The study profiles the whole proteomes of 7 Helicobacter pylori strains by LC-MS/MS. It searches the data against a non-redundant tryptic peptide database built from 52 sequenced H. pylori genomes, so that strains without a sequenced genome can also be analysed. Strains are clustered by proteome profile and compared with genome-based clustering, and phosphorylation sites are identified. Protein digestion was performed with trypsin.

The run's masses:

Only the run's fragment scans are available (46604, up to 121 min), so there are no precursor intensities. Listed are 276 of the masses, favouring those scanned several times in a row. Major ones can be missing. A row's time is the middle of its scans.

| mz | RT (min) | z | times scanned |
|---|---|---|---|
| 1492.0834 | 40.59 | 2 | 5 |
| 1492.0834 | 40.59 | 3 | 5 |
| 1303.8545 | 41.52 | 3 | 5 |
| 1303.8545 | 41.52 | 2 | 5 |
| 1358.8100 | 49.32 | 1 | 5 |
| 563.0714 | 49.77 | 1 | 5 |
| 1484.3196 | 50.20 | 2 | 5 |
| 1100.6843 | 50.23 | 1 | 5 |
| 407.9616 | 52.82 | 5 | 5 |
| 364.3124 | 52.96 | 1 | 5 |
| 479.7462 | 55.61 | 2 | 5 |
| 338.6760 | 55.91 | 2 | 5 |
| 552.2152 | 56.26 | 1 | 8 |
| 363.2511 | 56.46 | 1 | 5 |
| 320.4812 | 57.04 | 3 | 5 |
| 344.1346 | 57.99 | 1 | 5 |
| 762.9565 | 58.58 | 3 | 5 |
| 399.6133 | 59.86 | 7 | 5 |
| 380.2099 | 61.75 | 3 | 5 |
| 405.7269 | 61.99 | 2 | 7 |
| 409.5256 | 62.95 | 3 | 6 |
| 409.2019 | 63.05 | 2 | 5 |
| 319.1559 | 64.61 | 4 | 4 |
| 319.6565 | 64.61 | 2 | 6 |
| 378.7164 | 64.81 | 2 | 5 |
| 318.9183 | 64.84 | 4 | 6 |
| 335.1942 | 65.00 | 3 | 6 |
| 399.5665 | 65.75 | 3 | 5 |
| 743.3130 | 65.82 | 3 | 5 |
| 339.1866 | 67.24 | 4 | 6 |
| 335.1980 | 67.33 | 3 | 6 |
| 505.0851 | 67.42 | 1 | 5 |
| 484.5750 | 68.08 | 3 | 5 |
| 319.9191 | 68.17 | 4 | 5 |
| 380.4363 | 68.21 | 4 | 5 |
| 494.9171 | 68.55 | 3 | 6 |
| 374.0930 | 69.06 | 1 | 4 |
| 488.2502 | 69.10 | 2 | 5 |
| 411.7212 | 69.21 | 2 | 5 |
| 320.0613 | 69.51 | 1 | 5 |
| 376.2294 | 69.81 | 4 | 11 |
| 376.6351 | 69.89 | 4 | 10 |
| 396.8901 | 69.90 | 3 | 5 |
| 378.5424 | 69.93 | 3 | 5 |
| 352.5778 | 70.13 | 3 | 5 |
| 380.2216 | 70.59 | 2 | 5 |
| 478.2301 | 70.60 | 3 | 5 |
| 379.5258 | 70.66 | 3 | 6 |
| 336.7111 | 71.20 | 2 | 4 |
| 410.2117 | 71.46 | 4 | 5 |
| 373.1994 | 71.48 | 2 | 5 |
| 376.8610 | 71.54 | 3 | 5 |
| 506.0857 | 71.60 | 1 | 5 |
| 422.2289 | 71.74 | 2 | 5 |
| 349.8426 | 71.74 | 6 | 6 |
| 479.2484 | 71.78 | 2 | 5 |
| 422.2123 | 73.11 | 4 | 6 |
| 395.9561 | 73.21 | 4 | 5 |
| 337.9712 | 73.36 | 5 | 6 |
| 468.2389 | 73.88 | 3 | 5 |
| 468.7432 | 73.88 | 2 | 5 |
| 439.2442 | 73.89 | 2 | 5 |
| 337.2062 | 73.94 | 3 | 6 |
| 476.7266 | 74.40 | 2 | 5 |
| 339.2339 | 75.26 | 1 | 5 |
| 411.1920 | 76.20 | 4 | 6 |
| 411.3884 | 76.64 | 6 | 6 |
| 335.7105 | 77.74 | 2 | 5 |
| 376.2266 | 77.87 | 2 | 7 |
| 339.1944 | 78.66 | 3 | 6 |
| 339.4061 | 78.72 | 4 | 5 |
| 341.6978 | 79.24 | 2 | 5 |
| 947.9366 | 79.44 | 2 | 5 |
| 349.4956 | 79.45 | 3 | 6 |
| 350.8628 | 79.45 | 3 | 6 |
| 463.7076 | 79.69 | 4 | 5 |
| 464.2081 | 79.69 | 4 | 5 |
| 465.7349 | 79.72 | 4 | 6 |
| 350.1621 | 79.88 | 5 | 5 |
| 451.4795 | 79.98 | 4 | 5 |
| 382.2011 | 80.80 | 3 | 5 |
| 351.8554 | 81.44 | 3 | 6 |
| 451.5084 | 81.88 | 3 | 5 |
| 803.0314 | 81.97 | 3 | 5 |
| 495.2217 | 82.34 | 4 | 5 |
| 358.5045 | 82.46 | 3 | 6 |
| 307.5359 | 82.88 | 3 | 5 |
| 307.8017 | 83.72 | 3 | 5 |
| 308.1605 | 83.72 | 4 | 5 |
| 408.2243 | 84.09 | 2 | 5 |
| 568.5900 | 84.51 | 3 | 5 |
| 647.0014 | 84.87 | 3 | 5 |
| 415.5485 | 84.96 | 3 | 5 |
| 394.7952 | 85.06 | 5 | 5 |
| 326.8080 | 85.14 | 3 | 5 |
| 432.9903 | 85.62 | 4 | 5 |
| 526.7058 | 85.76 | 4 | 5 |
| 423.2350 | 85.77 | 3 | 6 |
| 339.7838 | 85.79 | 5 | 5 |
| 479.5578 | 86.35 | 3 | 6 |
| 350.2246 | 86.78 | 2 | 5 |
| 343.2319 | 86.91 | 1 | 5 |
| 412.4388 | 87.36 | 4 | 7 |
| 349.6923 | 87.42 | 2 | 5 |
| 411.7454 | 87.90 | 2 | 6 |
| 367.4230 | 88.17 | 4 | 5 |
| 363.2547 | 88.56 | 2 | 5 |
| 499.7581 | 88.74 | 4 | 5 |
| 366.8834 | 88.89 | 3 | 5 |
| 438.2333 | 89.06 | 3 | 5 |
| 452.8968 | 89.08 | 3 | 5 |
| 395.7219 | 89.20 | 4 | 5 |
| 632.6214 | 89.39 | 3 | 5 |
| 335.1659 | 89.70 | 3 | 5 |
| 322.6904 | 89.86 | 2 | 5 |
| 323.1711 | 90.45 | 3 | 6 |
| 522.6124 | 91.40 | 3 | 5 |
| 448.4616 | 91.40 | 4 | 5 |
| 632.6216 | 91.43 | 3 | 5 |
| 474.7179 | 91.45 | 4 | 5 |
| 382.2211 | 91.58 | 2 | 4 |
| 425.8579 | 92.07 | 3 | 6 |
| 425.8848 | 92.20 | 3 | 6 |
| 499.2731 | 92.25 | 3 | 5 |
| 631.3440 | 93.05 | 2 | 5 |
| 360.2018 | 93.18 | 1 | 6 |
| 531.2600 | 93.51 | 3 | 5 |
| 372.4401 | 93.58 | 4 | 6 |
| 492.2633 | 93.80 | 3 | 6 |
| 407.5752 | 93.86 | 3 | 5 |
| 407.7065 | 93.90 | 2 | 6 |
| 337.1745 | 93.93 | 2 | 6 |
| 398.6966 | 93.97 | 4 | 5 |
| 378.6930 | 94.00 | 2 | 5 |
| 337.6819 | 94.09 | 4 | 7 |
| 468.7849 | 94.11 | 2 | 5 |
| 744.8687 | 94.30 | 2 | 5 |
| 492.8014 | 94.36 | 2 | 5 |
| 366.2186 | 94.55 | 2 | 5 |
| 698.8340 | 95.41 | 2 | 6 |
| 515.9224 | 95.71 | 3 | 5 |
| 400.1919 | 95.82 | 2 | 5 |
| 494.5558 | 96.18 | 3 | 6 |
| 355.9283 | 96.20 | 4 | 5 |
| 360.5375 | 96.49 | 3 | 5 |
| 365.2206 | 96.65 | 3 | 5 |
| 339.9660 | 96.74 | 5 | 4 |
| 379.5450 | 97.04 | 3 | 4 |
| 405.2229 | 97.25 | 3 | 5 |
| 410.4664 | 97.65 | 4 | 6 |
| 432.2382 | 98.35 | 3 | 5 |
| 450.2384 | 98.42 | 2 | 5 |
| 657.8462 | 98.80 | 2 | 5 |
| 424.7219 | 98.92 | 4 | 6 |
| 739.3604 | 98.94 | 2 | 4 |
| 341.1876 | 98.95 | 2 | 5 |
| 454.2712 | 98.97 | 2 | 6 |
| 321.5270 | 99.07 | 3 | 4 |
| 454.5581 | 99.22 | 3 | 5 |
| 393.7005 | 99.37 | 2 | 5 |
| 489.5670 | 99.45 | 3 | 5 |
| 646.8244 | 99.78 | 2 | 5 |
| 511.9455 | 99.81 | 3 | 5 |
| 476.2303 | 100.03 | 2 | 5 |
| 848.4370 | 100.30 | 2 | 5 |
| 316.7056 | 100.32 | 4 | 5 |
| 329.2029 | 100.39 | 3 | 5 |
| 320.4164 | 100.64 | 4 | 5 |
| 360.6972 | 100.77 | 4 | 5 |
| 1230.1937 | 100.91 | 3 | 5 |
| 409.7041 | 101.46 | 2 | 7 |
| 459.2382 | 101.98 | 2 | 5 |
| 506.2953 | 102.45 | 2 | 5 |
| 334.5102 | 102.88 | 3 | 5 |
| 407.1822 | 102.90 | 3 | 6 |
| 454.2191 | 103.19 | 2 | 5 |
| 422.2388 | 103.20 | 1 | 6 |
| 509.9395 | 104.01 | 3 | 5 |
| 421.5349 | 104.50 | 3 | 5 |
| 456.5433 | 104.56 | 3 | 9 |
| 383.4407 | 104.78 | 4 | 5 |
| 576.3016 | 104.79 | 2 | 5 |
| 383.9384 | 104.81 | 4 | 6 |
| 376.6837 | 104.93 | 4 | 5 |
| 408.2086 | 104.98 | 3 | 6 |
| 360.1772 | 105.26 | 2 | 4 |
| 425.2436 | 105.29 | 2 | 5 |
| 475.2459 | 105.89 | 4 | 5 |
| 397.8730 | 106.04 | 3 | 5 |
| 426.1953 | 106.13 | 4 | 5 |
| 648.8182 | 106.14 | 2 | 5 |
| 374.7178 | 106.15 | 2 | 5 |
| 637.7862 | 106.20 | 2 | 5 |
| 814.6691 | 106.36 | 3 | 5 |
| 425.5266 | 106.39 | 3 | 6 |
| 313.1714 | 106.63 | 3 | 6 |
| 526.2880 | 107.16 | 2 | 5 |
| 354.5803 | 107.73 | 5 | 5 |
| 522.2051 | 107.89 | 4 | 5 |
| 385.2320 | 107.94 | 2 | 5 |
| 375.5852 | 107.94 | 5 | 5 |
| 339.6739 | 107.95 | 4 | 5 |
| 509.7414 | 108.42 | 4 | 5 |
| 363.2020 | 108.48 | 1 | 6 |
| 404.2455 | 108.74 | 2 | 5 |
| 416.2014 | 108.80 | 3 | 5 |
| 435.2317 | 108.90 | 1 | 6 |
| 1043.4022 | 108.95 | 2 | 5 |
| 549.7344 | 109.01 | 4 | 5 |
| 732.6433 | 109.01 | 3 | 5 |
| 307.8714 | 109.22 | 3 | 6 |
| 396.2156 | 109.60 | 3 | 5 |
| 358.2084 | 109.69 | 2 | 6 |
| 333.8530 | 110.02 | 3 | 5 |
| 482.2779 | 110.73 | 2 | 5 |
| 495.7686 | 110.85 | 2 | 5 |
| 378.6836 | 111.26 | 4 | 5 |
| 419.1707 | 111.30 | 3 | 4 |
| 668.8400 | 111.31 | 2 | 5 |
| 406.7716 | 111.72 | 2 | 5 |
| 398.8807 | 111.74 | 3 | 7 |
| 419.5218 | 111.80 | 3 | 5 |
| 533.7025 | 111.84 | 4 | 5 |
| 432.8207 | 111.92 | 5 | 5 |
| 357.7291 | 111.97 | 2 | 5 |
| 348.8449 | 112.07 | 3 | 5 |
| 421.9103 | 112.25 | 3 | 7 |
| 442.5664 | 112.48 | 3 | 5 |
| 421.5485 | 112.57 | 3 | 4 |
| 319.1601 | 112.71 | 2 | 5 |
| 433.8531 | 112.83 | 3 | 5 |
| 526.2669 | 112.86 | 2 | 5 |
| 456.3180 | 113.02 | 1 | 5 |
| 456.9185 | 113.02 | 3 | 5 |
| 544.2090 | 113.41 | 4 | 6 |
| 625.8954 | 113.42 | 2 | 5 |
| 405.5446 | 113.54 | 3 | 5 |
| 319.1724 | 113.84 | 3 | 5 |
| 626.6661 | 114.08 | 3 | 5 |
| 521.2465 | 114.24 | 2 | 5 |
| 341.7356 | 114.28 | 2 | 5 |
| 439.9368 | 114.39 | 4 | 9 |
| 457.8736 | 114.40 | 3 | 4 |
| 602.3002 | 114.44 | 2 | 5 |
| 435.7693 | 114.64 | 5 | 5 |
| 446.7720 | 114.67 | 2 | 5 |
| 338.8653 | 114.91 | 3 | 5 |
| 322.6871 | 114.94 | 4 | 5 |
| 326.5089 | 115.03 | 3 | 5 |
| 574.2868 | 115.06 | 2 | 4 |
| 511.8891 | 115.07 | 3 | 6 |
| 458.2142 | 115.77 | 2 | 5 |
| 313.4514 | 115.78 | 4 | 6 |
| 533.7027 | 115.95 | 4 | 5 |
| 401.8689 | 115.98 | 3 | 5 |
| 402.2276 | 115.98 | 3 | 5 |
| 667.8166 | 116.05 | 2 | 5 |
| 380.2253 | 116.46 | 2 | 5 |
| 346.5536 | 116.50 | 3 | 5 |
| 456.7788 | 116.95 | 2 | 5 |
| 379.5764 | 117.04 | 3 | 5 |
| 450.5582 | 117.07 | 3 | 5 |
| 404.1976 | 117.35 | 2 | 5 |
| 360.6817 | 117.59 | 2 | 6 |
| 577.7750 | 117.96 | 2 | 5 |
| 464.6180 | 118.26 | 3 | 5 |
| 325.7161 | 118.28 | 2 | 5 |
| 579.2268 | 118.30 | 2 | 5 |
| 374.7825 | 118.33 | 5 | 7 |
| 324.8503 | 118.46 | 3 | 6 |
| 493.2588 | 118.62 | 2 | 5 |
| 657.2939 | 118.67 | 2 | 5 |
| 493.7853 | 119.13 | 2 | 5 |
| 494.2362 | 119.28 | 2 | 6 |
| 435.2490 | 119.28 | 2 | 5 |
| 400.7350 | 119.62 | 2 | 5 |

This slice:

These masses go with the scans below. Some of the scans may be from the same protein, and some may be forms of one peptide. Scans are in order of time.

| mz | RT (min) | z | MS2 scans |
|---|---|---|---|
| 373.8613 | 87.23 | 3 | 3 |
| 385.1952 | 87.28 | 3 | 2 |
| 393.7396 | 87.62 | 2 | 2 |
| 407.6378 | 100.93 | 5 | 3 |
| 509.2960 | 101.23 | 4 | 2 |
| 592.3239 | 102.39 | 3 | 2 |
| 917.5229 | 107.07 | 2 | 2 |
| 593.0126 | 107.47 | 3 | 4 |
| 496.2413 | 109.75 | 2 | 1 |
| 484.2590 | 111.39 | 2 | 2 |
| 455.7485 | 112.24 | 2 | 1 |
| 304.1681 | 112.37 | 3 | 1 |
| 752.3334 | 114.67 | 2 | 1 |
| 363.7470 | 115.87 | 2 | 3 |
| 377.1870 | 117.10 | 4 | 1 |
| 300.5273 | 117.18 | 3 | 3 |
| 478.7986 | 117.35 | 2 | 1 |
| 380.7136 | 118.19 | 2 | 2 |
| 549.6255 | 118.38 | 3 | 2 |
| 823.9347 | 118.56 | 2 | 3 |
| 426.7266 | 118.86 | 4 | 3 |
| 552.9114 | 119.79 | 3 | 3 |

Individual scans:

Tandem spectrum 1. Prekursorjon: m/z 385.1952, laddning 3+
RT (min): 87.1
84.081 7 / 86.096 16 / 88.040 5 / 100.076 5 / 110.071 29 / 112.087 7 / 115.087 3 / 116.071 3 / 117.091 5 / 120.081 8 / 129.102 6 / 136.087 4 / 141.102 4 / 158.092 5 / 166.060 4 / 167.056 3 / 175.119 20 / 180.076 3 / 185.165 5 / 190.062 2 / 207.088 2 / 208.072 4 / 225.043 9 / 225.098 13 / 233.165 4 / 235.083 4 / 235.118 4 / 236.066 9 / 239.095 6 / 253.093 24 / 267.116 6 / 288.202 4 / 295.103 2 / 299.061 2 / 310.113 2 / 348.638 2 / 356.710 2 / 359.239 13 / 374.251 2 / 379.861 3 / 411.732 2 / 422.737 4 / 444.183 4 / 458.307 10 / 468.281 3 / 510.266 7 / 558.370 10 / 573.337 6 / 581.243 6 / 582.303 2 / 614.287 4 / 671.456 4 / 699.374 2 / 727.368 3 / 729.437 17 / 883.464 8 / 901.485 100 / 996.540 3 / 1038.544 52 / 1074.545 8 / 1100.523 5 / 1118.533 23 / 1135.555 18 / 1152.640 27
Assigned peaks: 175.119 (y1); 288.202 (y2); 359.239 (y3); 458.307 (y4); 573.337 (y5); 729.437 (y6); 422.737 (y7(2+)); 901.485 (y8); 1038.544 (y9); 253.093 (b2); 310.113 (b3); 581.243 (b5); 348.638 (b6(2+)); 158.092 (y1-NH3); 356.710 (y6-NH3(2+)); 235.083 (b2-H2O); 88.040 (a1); 225.098 (a2); 444.183 (int GDRD); 86.096 (imm L/I); 110.071 (imm H); 112.087 (imm R-NH3)
Proposed sequence: DHGDRDVALR 0.99

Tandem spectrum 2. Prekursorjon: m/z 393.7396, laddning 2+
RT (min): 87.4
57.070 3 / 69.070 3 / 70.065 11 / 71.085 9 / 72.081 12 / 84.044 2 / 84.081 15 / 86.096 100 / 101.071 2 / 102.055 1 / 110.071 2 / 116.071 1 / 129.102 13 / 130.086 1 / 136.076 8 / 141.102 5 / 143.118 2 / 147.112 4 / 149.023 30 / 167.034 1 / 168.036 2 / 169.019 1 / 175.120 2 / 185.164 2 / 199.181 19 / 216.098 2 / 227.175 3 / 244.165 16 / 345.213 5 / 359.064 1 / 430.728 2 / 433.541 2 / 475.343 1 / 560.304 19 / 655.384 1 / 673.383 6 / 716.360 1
Assigned peaks: 147.112 (y1); 244.165 (y2); 345.213 (y3); 560.304 (y5); 673.383 (y6); 227.175 (b2); 129.102 (y1-H2O); 130.086 (y1-NH3); 199.181 (a2); 216.098 (int SQ); 70.065 (imm P); 84.044 (imm Q-NH3); 84.081 (imm K-NH3); 86.096 (imm L/I); 101.071 (imm Q)
Proposed sequence: ILSQTPK 0.98

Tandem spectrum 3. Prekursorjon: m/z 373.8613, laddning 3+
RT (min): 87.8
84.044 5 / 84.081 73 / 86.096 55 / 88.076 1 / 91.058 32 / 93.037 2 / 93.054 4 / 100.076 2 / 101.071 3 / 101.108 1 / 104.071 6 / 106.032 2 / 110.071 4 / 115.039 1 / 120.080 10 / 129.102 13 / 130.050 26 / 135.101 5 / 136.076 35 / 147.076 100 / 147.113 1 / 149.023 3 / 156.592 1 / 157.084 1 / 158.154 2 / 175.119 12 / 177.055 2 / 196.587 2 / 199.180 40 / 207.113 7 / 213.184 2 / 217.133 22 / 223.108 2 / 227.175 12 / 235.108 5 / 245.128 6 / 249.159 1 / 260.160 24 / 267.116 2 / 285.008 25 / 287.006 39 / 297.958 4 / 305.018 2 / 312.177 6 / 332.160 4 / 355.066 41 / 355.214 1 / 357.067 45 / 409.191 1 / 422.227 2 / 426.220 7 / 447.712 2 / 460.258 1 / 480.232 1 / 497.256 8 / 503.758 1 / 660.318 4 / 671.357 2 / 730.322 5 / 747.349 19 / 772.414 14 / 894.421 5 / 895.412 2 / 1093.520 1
Assigned peaks: 175.119 (y1); 312.177 (y2); 156.592 (y2(2+)); 426.220 (y3); 497.256 (y4); 660.318 (y5); 747.349 (y6); 894.421 (y7); 447.712 (y7(2+)); 460.258 (b4); 409.191 (y3-NH3); 480.232 (y4-NH3); 730.322 (y6-NH3); 355.214 (b3-H2O); 101.108 (a1); 84.081 (imm K-NH3); 110.071 (imm H); 120.080 (imm F); 136.076 (imm Y)
Proposed sequence: KPFSYANHR 0.99

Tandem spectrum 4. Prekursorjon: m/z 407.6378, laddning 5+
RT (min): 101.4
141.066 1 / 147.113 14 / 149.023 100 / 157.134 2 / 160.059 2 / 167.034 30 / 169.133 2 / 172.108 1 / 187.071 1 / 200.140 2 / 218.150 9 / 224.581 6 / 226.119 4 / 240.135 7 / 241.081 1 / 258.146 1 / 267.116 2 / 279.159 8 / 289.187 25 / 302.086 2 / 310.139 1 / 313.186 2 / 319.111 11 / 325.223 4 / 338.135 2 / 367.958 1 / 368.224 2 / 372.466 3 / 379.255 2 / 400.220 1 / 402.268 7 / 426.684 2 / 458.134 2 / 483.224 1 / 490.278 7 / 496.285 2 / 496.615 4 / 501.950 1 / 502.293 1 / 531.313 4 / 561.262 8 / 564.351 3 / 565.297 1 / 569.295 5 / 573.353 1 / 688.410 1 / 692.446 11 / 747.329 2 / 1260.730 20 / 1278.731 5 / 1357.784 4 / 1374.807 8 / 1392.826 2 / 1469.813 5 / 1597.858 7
Assigned peaks: 147.113 (y1); 218.150 (y2); 289.187 (y3); 402.268 (y4); 531.313 (y5); 258.146 (b2); 1278.731 (b11); 688.410 (b12(2+)); 501.950 (b13(3+)); 200.140 (y2-H2O); 240.135 (b2-H2O); 368.224 (b3-H2O); 564.351 (b5-H2O); 692.446 (b6-H2O); 573.353 (b10-H2O(2+)); 1260.730 (b11-H2O); 1357.784 (b12-H2O); 325.223 (int KPV); 569.295 (int PVKED)
Proposed sequence: EKKPVKPVKEDPQELAAK 0.90

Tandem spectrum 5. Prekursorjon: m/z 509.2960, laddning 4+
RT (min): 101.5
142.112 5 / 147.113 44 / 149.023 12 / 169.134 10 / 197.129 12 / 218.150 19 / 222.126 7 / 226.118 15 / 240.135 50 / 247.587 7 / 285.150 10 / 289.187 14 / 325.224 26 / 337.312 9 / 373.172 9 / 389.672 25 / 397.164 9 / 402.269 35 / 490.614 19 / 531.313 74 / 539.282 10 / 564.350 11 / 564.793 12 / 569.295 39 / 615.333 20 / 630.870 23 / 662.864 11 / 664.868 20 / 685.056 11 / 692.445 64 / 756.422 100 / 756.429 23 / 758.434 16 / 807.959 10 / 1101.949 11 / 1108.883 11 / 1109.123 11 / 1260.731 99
The same neutral mass as scan 4, in a different charge state and at about the same time. Recurring here: that scan's y1, y2, y3, y4 and y5.
Assigned peaks: 147.113 (y1); 218.150 (y2); 289.187 (y3); 402.269 (y4); 531.313 (y5); 756.422 (y7); 564.793 (y10(2+)); 662.864 (y12(2+)); 240.135 (b2-H2O); 564.350 (b5-H2O); 692.445 (b6-H2O); 1260.731 (b11-H2O); 630.870 (b11-H2O(2+)); 807.959 (b14-H2O(2+)); 169.134 (int PV-CO); 197.129 (int PV); 226.118 (int PQ); 325.224 (int KPV); 373.172 (int KED); 539.282 (int PQELA); 569.295 (int PVKED)
Proposed sequence: EKKPVKPVKEDPQELAAK 0.90

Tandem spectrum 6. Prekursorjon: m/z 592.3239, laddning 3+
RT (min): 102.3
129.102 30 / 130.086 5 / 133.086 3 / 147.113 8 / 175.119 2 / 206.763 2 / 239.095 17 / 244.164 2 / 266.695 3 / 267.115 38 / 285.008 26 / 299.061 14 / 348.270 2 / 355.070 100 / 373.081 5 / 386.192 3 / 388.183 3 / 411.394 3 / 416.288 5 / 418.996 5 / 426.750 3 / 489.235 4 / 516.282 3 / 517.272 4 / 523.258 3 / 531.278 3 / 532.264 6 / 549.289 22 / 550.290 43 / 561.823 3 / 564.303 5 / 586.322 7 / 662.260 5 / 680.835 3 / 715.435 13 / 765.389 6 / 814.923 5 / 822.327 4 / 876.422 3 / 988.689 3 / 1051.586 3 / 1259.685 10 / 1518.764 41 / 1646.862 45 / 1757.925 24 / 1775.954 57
Assigned peaks: 147.113 (y1); 416.288 (y4); 715.435 (y7); 426.750 (y8(2+)); 1051.586 (y10); 1259.685 (y12); 1518.764 (y15); 1646.862 (y16); 129.102 (b2(2+)); 516.282 (b5); 765.389 (b15(2+)); 814.923 (b16(2+)); 130.086 (y1-NH3); 586.322 (prec-H2O(3+)); 388.183 (int KGSD)
Proposed sequence: KKGSDHAAQHGIELGVK 0.99

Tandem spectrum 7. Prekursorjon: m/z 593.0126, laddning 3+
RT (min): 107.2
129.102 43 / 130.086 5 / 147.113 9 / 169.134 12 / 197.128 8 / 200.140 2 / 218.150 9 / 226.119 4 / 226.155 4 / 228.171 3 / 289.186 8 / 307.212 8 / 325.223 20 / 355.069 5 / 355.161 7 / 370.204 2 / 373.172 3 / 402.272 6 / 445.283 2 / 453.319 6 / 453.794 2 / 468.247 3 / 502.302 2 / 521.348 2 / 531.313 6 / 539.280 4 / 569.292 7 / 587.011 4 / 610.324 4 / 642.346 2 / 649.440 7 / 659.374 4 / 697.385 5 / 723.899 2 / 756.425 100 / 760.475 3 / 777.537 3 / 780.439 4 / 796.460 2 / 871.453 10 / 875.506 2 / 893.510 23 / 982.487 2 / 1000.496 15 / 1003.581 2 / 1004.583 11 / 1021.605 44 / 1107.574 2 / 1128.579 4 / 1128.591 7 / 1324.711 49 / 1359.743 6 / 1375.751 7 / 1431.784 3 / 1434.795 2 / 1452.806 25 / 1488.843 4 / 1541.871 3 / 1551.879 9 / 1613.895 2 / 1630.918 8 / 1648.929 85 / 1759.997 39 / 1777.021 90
Compared with scan 4, the neutral mass is about 257.14 Da lighter. Shared peaks include that scan's y1, y2, y3, y4 and y5. Moved by the same mass: that scan's b11 to 1021.605 (b9 here).
Assigned peaks: 147.113 (y1); 218.150 (y2); 289.186 (y3); 402.272 (y4); 531.313 (y5); 659.374 (y6); 756.425 (y7); 871.453 (y8); 1000.496 (y9); 1128.591 (y10); 1324.711 (y12); 1452.806 (y13); 1551.879 (y14); 1648.929 (y15); 226.155 (b2); 325.223 (b3); 453.319 (b4); 649.440 (b6); 777.537 (b7); 453.794 (b8(2+)); 1021.605 (b9); 1375.751 (b12); 1488.843 (b13); 780.439 (b14(2+)); 1630.918 (b15); 129.102 (y1-H2O); 130.086 (y1-NH3); 200.140 (y2-H2O); 642.346 (y6-NH3); 370.204 (y7-NH3(2+)); 982.487 (y9-H2O); 1434.795 (y13-H2O); 307.212 (b3-H2O); 445.283 (b8-NH3(2+)); 1004.583 (b9-NH3); 502.302 (b9-H2O(2+)); 1541.871 (b14-H2O); 1613.895 (b15-NH3); 587.011 (prec-H2O(3+)); 1777.021 (prec); 169.134 (int PV-CO); 197.128 (int PV); 226.119 (int PQ); 228.171 (int VK); 355.161 (int PQE); 373.172 (int KED); 468.247 (int PQEL); 521.348 (int PVKPV); 539.280 (int PQELA); 569.292 (int PVKED); 610.324 (int PQELAA)
Proposed sequence: KPVKPVKEDPQELAAK 0.99

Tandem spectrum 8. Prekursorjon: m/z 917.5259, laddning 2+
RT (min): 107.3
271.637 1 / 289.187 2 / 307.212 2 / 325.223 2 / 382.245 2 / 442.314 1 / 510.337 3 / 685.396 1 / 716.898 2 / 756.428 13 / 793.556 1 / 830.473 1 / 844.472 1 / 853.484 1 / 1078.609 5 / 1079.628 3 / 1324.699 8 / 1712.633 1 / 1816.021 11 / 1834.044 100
Assigned peaks: 289.187 (y3); 756.428 (y7); 1324.699 (y12); 853.484 (y15(2+)); 325.223 (b3); 510.337 (b4); 1078.609 (b9); 716.898 (b12(2+)); 844.472 (b15(2+)); 307.212 (b3-H2O); 1834.044 (prec); 382.245 (int PVK[Carbamidomethyl])
Proposed sequence: KPVK[Carbamidomethyl]PVKEDPQELAAK 0.40 / anything else 0.60

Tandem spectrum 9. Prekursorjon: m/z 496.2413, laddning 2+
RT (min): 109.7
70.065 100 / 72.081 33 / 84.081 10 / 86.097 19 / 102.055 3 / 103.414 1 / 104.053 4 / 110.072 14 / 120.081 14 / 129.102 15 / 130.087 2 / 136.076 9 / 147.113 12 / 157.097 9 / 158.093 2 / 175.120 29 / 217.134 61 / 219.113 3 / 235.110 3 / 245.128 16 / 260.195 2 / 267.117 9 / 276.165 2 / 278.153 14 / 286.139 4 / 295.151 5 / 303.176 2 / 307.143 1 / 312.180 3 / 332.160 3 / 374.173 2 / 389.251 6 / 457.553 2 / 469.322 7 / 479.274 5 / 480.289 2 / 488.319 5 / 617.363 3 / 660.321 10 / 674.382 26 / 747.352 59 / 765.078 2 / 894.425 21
Compared with scan 3, the neutral mass is about 128.09 Da lighter. Recurring here: that scan's y1, y2, y5, y6 and y7. Shifted by that mass: scan 3's b4 to 332.160 (b3 here).
Assigned peaks: 175.120 (y1); 312.180 (y2); 660.321 (y5); 747.352 (y6); 374.173 (y6(2+)); 894.425 (y7); 245.128 (b2); 332.160 (b3); 158.093 (y1-NH3); 295.151 (y2-NH3); 217.134 (a2); 235.110 (int FS); 70.065 (imm P); 110.072 (imm H); 120.081 (imm F); 136.076 (imm Y)
Proposed sequence: PFSYANHR 0.98

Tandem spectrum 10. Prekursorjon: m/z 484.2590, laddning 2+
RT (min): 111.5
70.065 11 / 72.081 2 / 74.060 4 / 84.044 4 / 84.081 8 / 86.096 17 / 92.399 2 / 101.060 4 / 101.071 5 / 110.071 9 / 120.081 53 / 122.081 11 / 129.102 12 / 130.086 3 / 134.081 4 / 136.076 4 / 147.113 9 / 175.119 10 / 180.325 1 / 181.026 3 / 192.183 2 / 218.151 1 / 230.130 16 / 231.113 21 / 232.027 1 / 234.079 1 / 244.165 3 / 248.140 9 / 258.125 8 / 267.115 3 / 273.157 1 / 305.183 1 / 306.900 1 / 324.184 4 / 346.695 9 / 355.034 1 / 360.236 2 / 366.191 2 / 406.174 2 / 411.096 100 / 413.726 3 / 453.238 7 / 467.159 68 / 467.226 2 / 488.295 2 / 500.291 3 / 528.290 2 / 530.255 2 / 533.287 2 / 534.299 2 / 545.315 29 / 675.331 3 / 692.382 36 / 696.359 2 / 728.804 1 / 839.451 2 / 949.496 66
Assigned peaks: 175.119 (y1); 360.236 (y2); 488.295 (y3); 545.315 (y4); 692.382 (y5); 346.695 (y5(2+)); 839.451 (y6); 528.290 (y4-NH3); 258.125 (b2-H2O); 406.174 (b3-NH3); 101.071 (a1); 248.140 (a2); 84.044 (imm Q-NH3); 120.081 (imm F)
Proposed sequence: QFFGQK[Carbamidomethyl]R 0.90

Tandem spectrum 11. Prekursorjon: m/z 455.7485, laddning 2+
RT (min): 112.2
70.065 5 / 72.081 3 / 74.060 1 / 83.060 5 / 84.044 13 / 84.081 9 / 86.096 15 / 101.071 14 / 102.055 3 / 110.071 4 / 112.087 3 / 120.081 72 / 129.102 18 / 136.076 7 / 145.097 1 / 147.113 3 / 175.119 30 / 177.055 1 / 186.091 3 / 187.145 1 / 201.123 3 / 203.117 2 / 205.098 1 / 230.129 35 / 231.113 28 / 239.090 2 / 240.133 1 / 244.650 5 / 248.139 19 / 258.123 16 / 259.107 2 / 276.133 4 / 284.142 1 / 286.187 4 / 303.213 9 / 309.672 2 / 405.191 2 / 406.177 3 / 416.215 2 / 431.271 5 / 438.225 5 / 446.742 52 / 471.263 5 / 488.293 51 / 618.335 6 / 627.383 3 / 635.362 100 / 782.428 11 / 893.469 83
Relative to scan 10, the neutral mass is about 57.02 Da lighter. Shared peaks include that scan's y1. Shifted by that mass: that scan's y2 to 303.213, y3 to 431.271, y4 to 488.293, y5 to 635.362, y6 to 782.428.
Assigned peaks: 175.119 (y1); 303.213 (y2); 431.271 (y3); 488.293 (y4); 244.650 (y4(2+)); 635.362 (y5); 782.428 (y6); 276.133 (b2); 286.187 (y2-NH3); 471.263 (y4-NH3); 618.335 (y5-NH3); 309.672 (y5-NH3(2+)); 258.123 (b2-H2O); 259.107 (b2-NH3); 405.191 (b3-H2O); 406.177 (b3-NH3); 101.071 (a1); 248.139 (a2); 446.742 (prec-H2O(2+)); 205.098 (int FG); 84.044 (imm Q-NH3); 84.081 (imm K-NH3); 112.087 (imm R-NH3); 120.081 (imm F)
Proposed sequence: QFFGQKR 0.99

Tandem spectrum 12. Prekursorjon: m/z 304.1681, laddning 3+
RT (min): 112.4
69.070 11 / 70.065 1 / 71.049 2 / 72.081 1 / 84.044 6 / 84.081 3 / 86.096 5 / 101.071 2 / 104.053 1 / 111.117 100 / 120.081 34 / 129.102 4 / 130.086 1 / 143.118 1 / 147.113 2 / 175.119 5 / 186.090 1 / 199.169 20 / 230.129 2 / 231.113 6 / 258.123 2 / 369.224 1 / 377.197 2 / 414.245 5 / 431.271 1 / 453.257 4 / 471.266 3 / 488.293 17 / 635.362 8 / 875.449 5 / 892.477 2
Same neutral mass as scan 11, at another charge and at about the same time. Shared peaks include that scan's y1, y3, y4 and y5.
Assigned peaks: 175.119 (y1); 431.271 (y3); 488.293 (y4); 635.362 (y5); 414.245 (y3-NH3); 471.266 (y4-NH3); 258.123 (b2-H2O); 101.071 (a1); 84.044 (imm Q-NH3); 84.081 (imm K-NH3); 120.081 (imm F)
Proposed sequence: QFFGQKR 0.99

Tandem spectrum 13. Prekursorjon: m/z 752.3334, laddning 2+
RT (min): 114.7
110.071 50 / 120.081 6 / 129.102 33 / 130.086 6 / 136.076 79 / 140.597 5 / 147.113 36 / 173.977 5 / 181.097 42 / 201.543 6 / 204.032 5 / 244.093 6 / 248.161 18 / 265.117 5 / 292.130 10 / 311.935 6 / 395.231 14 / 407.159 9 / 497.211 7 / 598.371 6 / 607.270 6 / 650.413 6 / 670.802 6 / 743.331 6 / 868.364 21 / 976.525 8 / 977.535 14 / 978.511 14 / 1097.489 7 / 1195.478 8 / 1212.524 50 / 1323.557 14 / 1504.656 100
Assigned peaks: 147.113 (y1); 248.161 (y2); 395.231 (y3); 868.364 (y7); 1097.489 (y9); 1212.524 (y10); 670.802 (y11(2+)); 292.130 (b2); 407.159 (b3); 129.102 (y1-H2O); 130.086 (y1-NH3); 1323.557 (y11-NH3); 743.331 (prec-H2O(2+)); 244.093 (int QD); 120.081 (imm F); 136.076 (imm Y)
Proposed sequence: YQDTKNDEDFTK 0.99

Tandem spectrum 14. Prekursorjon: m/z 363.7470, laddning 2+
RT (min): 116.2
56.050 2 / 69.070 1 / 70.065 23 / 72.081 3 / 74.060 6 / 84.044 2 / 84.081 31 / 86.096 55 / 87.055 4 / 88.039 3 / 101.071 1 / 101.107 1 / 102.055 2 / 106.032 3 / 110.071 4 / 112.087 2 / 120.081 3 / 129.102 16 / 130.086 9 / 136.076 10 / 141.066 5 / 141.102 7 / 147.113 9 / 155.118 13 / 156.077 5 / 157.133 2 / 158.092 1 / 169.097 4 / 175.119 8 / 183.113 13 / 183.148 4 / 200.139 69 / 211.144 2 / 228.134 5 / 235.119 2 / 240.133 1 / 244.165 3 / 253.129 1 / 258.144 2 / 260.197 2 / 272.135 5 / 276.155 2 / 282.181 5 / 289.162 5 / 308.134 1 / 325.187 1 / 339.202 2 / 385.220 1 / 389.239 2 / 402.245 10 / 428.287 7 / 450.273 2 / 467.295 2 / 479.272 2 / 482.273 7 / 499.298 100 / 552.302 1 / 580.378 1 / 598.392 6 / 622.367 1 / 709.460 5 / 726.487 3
Assigned peaks: 147.113 (y1); 260.197 (y2); 428.287 (y4); 598.392 (y6); 467.295 (b5); 580.378 (b6); 129.102 (y1-H2O); 130.086 (y1-NH3); 169.097 (b2-NH3); 282.181 (b3-NH3); 450.273 (b5-NH3); 101.107 (a1); 726.487 (prec); 339.202 (int GLPA); 70.065 (imm P); 84.081 (imm K-NH3); 86.096 (imm L/I)
Proposed sequence: KGLPALK 0.90

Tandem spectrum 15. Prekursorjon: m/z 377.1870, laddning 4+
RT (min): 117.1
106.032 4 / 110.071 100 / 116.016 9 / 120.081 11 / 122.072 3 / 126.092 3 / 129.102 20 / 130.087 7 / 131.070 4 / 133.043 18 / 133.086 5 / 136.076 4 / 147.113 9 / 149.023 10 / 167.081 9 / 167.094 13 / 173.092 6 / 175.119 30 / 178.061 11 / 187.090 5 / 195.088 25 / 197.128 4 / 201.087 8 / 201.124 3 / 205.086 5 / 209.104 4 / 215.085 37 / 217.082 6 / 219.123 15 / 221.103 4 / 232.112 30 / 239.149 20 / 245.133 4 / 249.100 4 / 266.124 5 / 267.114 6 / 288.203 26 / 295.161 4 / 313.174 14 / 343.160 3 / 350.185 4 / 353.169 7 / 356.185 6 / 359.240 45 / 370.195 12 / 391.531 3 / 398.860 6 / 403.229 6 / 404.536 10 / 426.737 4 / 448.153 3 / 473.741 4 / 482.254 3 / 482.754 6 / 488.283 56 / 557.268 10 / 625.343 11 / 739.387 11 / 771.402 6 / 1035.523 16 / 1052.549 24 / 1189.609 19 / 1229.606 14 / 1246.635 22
Assigned peaks: 175.119 (y1); 288.203 (y2); 359.240 (y3); 488.283 (y4); 625.343 (y5); 313.174 (y5(2+)); 739.387 (y6); 370.195 (y6(2+)); 426.737 (y7(2+)); 1052.549 (y9); 1189.609 (y10); 1246.635 (y11); 482.254 (y8-H2O(2+)); 1035.523 (y9-NH3); 1229.606 (y11-NH3); 133.043 (a1); 232.112 (a2); 167.094 (int GH-CO); 173.092 (int AE-CO); 195.088 (int GH); 201.087 (int AE); 209.104 (int HA); 266.124 (int GHA); 110.071 (imm H)
Proposed sequence: C[Carbamidomethyl]VGHAEINHEALR 0.75 / C[Carbamidomethyl]VGHAEINHEAIR 0.25
The sequence fits with Ile and with Leu.

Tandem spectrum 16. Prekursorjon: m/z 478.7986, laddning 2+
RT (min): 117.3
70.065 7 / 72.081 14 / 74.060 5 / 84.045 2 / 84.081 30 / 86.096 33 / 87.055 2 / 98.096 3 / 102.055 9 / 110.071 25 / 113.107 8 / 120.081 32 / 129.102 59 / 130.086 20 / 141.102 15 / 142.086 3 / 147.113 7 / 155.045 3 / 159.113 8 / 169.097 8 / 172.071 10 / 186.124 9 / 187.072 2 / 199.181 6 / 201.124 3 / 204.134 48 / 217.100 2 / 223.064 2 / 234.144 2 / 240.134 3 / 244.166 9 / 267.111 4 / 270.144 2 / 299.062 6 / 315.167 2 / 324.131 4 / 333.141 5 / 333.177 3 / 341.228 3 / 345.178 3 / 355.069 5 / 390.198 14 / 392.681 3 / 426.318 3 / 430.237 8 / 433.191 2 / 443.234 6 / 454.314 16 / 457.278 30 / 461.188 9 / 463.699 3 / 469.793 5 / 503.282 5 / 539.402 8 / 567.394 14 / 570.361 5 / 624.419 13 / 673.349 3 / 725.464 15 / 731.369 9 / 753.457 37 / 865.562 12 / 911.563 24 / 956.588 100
Assigned peaks: 147.113 (y1); 333.177 (y2); 390.198 (y3); 503.282 (y4); 341.228 (b3); 454.314 (b4); 567.394 (b5); 624.419 (b6); 129.102 (y1-H2O); 130.086 (y1-NH3); 315.167 (y2-H2O); 426.318 (a4); 539.402 (a5); 469.793 (prec-H2O(2+)); 956.588 (prec); 84.081 (imm K-NH3); 86.096 (imm L/I)
Proposed sequence: RAIIIGE[Carbamidomethyl]K 0.40 / RAIIIGEK[Carbamidomethyl] 0.35 / anything else 0.25
Positional isomers that this scan does not fully resolve.

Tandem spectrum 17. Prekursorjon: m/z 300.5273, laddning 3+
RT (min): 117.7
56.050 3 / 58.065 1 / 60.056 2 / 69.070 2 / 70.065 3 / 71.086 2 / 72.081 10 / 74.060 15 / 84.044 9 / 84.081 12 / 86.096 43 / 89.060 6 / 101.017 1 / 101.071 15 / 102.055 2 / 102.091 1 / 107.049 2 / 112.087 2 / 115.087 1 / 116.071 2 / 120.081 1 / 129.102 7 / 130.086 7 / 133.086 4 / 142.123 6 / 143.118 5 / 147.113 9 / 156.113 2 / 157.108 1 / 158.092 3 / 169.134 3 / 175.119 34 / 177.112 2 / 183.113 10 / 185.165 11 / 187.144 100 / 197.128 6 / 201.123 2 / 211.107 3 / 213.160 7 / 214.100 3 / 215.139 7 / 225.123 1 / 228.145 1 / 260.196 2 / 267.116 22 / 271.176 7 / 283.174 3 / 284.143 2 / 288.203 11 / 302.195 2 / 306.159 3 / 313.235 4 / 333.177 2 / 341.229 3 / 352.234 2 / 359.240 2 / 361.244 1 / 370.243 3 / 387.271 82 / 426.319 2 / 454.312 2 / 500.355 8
Assigned peaks: 147.113 (y1); 74.060 (y1(2+)); 333.177 (y3); 228.145 (b2); 341.229 (b3); 454.312 (b4); 129.102 (y1-H2O); 130.086 (y1-NH3); 313.235 (a3); 426.319 (a4); 84.044 (imm E-H2O); 84.081 (imm K-NH3); 86.096 (imm L/I); 102.055 (imm E); 112.087 (imm R-NH3)
Proposed sequence: RAIIIGEK 0.90

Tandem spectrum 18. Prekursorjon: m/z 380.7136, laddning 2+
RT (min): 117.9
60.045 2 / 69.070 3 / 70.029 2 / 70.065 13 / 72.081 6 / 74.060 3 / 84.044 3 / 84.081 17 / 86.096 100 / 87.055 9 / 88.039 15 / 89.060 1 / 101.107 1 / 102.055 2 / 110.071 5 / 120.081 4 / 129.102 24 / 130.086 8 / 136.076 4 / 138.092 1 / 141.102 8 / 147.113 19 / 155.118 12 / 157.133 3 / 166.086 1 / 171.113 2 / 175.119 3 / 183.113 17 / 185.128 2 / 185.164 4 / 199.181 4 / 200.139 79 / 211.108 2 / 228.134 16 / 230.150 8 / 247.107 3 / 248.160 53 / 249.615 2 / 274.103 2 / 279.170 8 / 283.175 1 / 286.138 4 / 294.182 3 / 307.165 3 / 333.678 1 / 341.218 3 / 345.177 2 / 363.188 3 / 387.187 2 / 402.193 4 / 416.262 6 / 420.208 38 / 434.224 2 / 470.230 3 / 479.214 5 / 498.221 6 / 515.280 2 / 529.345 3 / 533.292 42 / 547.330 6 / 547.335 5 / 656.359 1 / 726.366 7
Assigned peaks: 147.113 (y1); 248.160 (y2); 363.188 (y3); 420.208 (y4); 533.292 (y5); 228.134 (b2); 341.218 (b3); 129.102 (y1-H2O); 130.086 (y1-NH3); 230.150 (y2-H2O); 345.177 (y3-H2O); 402.193 (y4-H2O); 515.280 (y5-H2O); 211.108 (b2-NH3); 87.055 (a1); 200.139 (a2); 171.113 (int IG); 274.103 (int GDT); 286.138 (int IGD); 387.187 (int IGDT); 74.060 (imm T); 84.081 (imm K-NH3); 86.096 (imm L/I); 88.039 (imm D); 101.107 (imm K)
Proposed sequence: NLIGDTK 0.99

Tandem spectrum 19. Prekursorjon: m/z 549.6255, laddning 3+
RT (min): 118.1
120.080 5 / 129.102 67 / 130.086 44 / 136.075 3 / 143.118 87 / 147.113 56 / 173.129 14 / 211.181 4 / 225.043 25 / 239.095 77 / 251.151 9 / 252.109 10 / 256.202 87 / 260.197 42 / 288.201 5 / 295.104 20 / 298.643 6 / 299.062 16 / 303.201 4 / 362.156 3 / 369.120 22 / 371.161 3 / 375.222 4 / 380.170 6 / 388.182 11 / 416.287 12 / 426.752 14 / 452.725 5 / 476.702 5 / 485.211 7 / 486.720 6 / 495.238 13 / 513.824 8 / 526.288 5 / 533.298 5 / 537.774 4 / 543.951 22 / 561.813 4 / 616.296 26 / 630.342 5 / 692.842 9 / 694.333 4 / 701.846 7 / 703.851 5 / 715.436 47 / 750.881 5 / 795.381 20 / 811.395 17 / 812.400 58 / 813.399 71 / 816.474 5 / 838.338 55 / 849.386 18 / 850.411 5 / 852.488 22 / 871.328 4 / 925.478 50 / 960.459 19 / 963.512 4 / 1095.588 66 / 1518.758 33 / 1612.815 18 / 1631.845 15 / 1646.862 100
Compared with scan 6, this peptide measures about 128.10 Da lighter. The peaks in common include scan 6's y1, y4, y7, y8(2+) and y15. Moved by the same mass, divided by the ion's charge: scan 6's b5 to 388.182 (b4 here), b16(2+) to 750.881 (b15(2+) here).
Assigned peaks: 147.113 (y1); 303.201 (y3); 416.287 (y4); 715.436 (y7); 852.488 (y8); 426.752 (y8(2+)); 561.813 (y11(2+)); 630.342 (y12(2+)); 1518.758 (y15); 388.182 (b4); 298.643 (b6(2+)); 795.381 (b8); 495.238 (b10(2+)); 616.296 (b12(2+)); 750.881 (b15(2+)); 129.102 (y1-H2O); 130.086 (y1-NH3); 963.512 (y9-NH3); 371.161 (b4-NH3); 486.720 (b10-NH3(2+)); 692.842 (b14-NH3(2+)); 543.951 (prec-NH3(3+)); 1646.862 (prec)
Proposed sequence: KGSDHAAQHGIELGVK 0.99

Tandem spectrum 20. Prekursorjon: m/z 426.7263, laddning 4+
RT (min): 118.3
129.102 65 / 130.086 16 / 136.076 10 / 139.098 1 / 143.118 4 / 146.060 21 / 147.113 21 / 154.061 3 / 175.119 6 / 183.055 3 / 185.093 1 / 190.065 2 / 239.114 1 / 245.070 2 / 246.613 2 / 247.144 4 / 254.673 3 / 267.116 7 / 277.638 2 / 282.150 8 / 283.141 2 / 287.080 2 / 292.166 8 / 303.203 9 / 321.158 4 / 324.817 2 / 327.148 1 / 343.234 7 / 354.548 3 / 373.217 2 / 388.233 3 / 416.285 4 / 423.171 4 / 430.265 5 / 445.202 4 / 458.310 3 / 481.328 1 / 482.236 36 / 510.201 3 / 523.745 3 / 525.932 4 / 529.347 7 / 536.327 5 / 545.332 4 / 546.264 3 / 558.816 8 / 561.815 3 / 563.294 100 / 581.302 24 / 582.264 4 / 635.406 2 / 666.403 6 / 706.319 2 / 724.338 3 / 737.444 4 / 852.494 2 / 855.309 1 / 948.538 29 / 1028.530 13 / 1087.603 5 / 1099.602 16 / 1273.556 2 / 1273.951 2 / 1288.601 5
Compared with scan 19, this peptide measures about 57.02 Da heavier. The peaks in common include that scan's y1, y3, y4, y8 and y11(2+). Moved by the same mass, divided by the ion's charge: scan 19's b4 to 445.202, b6(2+) to 327.148, b10(2+) to 523.745.
Assigned peaks: 147.113 (y1); 303.203 (y3); 416.285 (y4); 545.332 (y5); 852.494 (y8); 561.815 (y11(2+)); 445.202 (b4); 582.264 (b5); 327.148 (b6(2+)); 724.338 (b7); 523.745 (b10(2+)); 1288.601 (b12); 129.102 (y1-H2O); 130.086 (y1-NH3); 706.319 (b7-H2O)
Proposed sequence: [Carbamidomethyl]-KGSDHAAQHGIELGVK 0.50 / KGSD[Carbamidomethyl]HAAQHGIELGVK 0.10 / K[Carbamidomethyl]GSDHAAQHGIELGVK 0.05 / KGSDH[Carbamidomethyl]AAQHGIELGVK 0.05 / anything else 0.30
Positional isomers that this scan does not fully resolve.

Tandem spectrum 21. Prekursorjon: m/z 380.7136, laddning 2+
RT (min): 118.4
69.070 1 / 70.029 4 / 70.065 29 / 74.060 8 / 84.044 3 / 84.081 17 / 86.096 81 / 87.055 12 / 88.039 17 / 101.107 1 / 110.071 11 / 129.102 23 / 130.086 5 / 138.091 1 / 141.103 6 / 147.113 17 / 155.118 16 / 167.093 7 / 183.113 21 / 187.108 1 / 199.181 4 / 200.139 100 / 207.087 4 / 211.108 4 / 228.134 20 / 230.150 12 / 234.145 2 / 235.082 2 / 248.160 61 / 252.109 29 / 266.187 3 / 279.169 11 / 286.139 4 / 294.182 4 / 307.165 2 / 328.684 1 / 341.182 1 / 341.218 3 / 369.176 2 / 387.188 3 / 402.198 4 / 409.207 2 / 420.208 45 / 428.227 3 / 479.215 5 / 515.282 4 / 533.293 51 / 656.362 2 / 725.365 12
Same precursor as scan 18. Shared peaks include that scan's b2, b3, y1, y2, y4 and y5.
Assigned peaks: 147.113 (y1); 248.160 (y2); 420.208 (y4); 533.293 (y5); 228.134 (b2); 341.218 (b3); 129.102 (y1-H2O); 130.086 (y1-NH3); 230.150 (y2-H2O); 402.198 (y4-H2O); 515.282 (y5-H2O); 211.108 (b2-NH3); 87.055 (a1); 200.139 (a2); 286.139 (int IGD); 387.188 (int IGDT); 74.060 (imm T); 84.081 (imm K-NH3); 86.096 (imm L/I); 88.039 (imm D); 101.107 (imm K)
Proposed sequence: NLIGDTK 0.90

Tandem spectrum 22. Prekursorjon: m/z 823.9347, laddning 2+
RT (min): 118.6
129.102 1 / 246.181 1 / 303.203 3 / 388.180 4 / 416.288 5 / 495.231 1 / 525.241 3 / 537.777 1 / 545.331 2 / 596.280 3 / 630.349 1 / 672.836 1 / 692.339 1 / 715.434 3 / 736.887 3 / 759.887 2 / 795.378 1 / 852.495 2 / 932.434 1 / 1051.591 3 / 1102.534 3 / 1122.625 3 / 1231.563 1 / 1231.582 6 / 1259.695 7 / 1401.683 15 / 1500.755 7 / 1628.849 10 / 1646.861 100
Same neutral mass as scan 19, at another charge and at about the same time. The peaks in common include that scan's b4, b8, b10(2+), y3, y4, y7, y8 and y12(2+).
Assigned peaks: 246.181 (y2); 303.203 (y3); 416.288 (y4); 545.331 (y5); 715.434 (y7); 852.495 (y8); 1051.591 (y10); 1122.625 (y11); 1259.695 (y12); 630.349 (y12(2+)); 759.887 (y15(2+)); 388.180 (b4); 525.241 (b5); 596.280 (b6); 795.378 (b8); 932.434 (b9); 495.231 (b10(2+)); 1102.534 (b11); 1231.582 (b12); 672.836 (b13(2+)); 1401.683 (b14); 1500.755 (b15); 129.102 (y1-H2O); 692.339 (b14-H2O(2+)); 1646.861 (prec)
Proposed sequence: KGSDHAAQHGIELGVK 0.99

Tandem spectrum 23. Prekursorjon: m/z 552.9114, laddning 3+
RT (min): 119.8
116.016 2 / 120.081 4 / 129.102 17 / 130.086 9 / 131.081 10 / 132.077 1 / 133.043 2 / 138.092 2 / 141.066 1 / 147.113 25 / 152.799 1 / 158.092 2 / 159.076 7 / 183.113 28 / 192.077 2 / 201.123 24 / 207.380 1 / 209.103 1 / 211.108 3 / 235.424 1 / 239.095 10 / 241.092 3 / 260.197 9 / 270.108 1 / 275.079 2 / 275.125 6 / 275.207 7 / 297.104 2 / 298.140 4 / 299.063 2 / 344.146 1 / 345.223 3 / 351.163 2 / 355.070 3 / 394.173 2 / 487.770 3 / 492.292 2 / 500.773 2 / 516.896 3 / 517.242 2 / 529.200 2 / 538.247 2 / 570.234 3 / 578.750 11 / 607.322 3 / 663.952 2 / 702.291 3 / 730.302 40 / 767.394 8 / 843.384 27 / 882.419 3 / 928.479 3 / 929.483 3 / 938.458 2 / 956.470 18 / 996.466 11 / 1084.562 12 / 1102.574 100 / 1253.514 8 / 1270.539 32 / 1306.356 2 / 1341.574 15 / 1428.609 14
Assigned peaks: 147.113 (y1); 275.207 (y2); 767.394 (y6); 882.419 (y7); 996.466 (y8); 578.750 (y9(2+)); 1270.539 (y10); 1341.574 (y11); 1428.609 (y12); 129.102 (y1-H2O); 130.086 (y1-NH3); 570.234 (y9-NH3(2+)); 1253.514 (y10-NH3); 211.108 (b2-H2O); 298.140 (b3-H2O); 201.123 (a2); 120.081 (imm F); 133.043 (imm C(cam))
Proposed sequence: EVSANC[Carbamidomethyl]NDSEFEKK 0.99

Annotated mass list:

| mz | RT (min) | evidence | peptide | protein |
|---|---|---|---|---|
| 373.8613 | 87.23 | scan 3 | KPFSYANHR | hisS |
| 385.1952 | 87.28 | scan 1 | DHGDRDVALR | hisS |
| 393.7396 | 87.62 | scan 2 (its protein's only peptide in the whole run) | ILSQTPK | Exonuclease (A0A377RM10) (rests on one peptide) |
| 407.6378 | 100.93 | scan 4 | EKKPVKPVKEDPQELAAK | Carboxyl-terminal protease (A0A6F8E842) |
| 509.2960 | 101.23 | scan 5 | EKKPVKPVKEDPQELAAK | Carboxyl-terminal protease (A0A6F8E842) |
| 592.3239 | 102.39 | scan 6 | KKGSDHAAQHGIELGVK | babB |
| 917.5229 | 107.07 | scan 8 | KPVK[Carbamidomethyl]PVKEDPQELAAK (only a guess) | Carboxyl-terminal protease (A0A6F8E842), if the peptide is right |
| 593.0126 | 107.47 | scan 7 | KPVKPVKEDPQELAAK | Carboxyl-terminal protease (A0A6F8E842) |
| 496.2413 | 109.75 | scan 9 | PFSYANHR | hisS |
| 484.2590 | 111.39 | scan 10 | QFFGQK[Carbamidomethyl]R | babB |
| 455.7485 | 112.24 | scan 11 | QFFGQKR | babB |
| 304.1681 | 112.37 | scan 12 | QFFGQKR | babB |
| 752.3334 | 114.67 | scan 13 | YQDTKNDEDFTK | Thioredoxin fold domain-containing protein (A0ABD7CDU5) |
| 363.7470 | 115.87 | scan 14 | KGLPALK | babB |
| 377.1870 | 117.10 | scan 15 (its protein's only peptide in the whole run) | C[Carbamidomethyl]VGHAEINHEALR (I or L uncertain) | Cytosine-specific methyltransferase (A0AAW8XF48) (rests on one peptide) |
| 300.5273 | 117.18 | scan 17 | RAIIIGEK | Carboxyl-terminal protease (A0A6F8E842) |
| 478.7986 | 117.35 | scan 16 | RAIIIGE[Carbamidomethyl]K (only a guess) | Carboxyl-terminal protease (A0A6F8E842), if the peptide is right |
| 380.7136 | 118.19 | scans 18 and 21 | NLIGDTK | babB |
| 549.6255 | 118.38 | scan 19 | KGSDHAAQHGIELGVK | babB |
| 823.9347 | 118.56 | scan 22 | KGSDHAAQHGIELGVK | babB |
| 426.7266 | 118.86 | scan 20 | [Carbamidomethyl]-KGSDHAAQHGIELGVK (uncertain) | babB, if the peptide is right |
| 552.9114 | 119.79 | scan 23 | EVSANC[Carbamidomethyl]NDSEFEKK | Anthranilate synthase component 1 (A0A4Y4XKW8) |

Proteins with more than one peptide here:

- Scans 1, 3 and 9: 3 peptides of Histidine--tRNA ligase (hisS, A0A1Q9J8R8). These scans cover residues 68-77 and 386-394 of its 442 residues.
- Scans 4, 5, 7 and 17: 3 peptides of Carboxyl-terminal protease (A0A6F8E842). These scans cover residues 25-42 and 314-321 of its 454 residues. Scans 8 and 16 may belong here too.
- Scans 6, 10, 11, 12, 14, 18, 19, 21 and 22: 5 peptides of Adhesin-binding fucosylated histo-blood group antigen (babB, Q7WV78). These scans cover residues 92-98, 189-195, 575-581 and 693-709 of its 734 residues. Scan 20 may belong here too.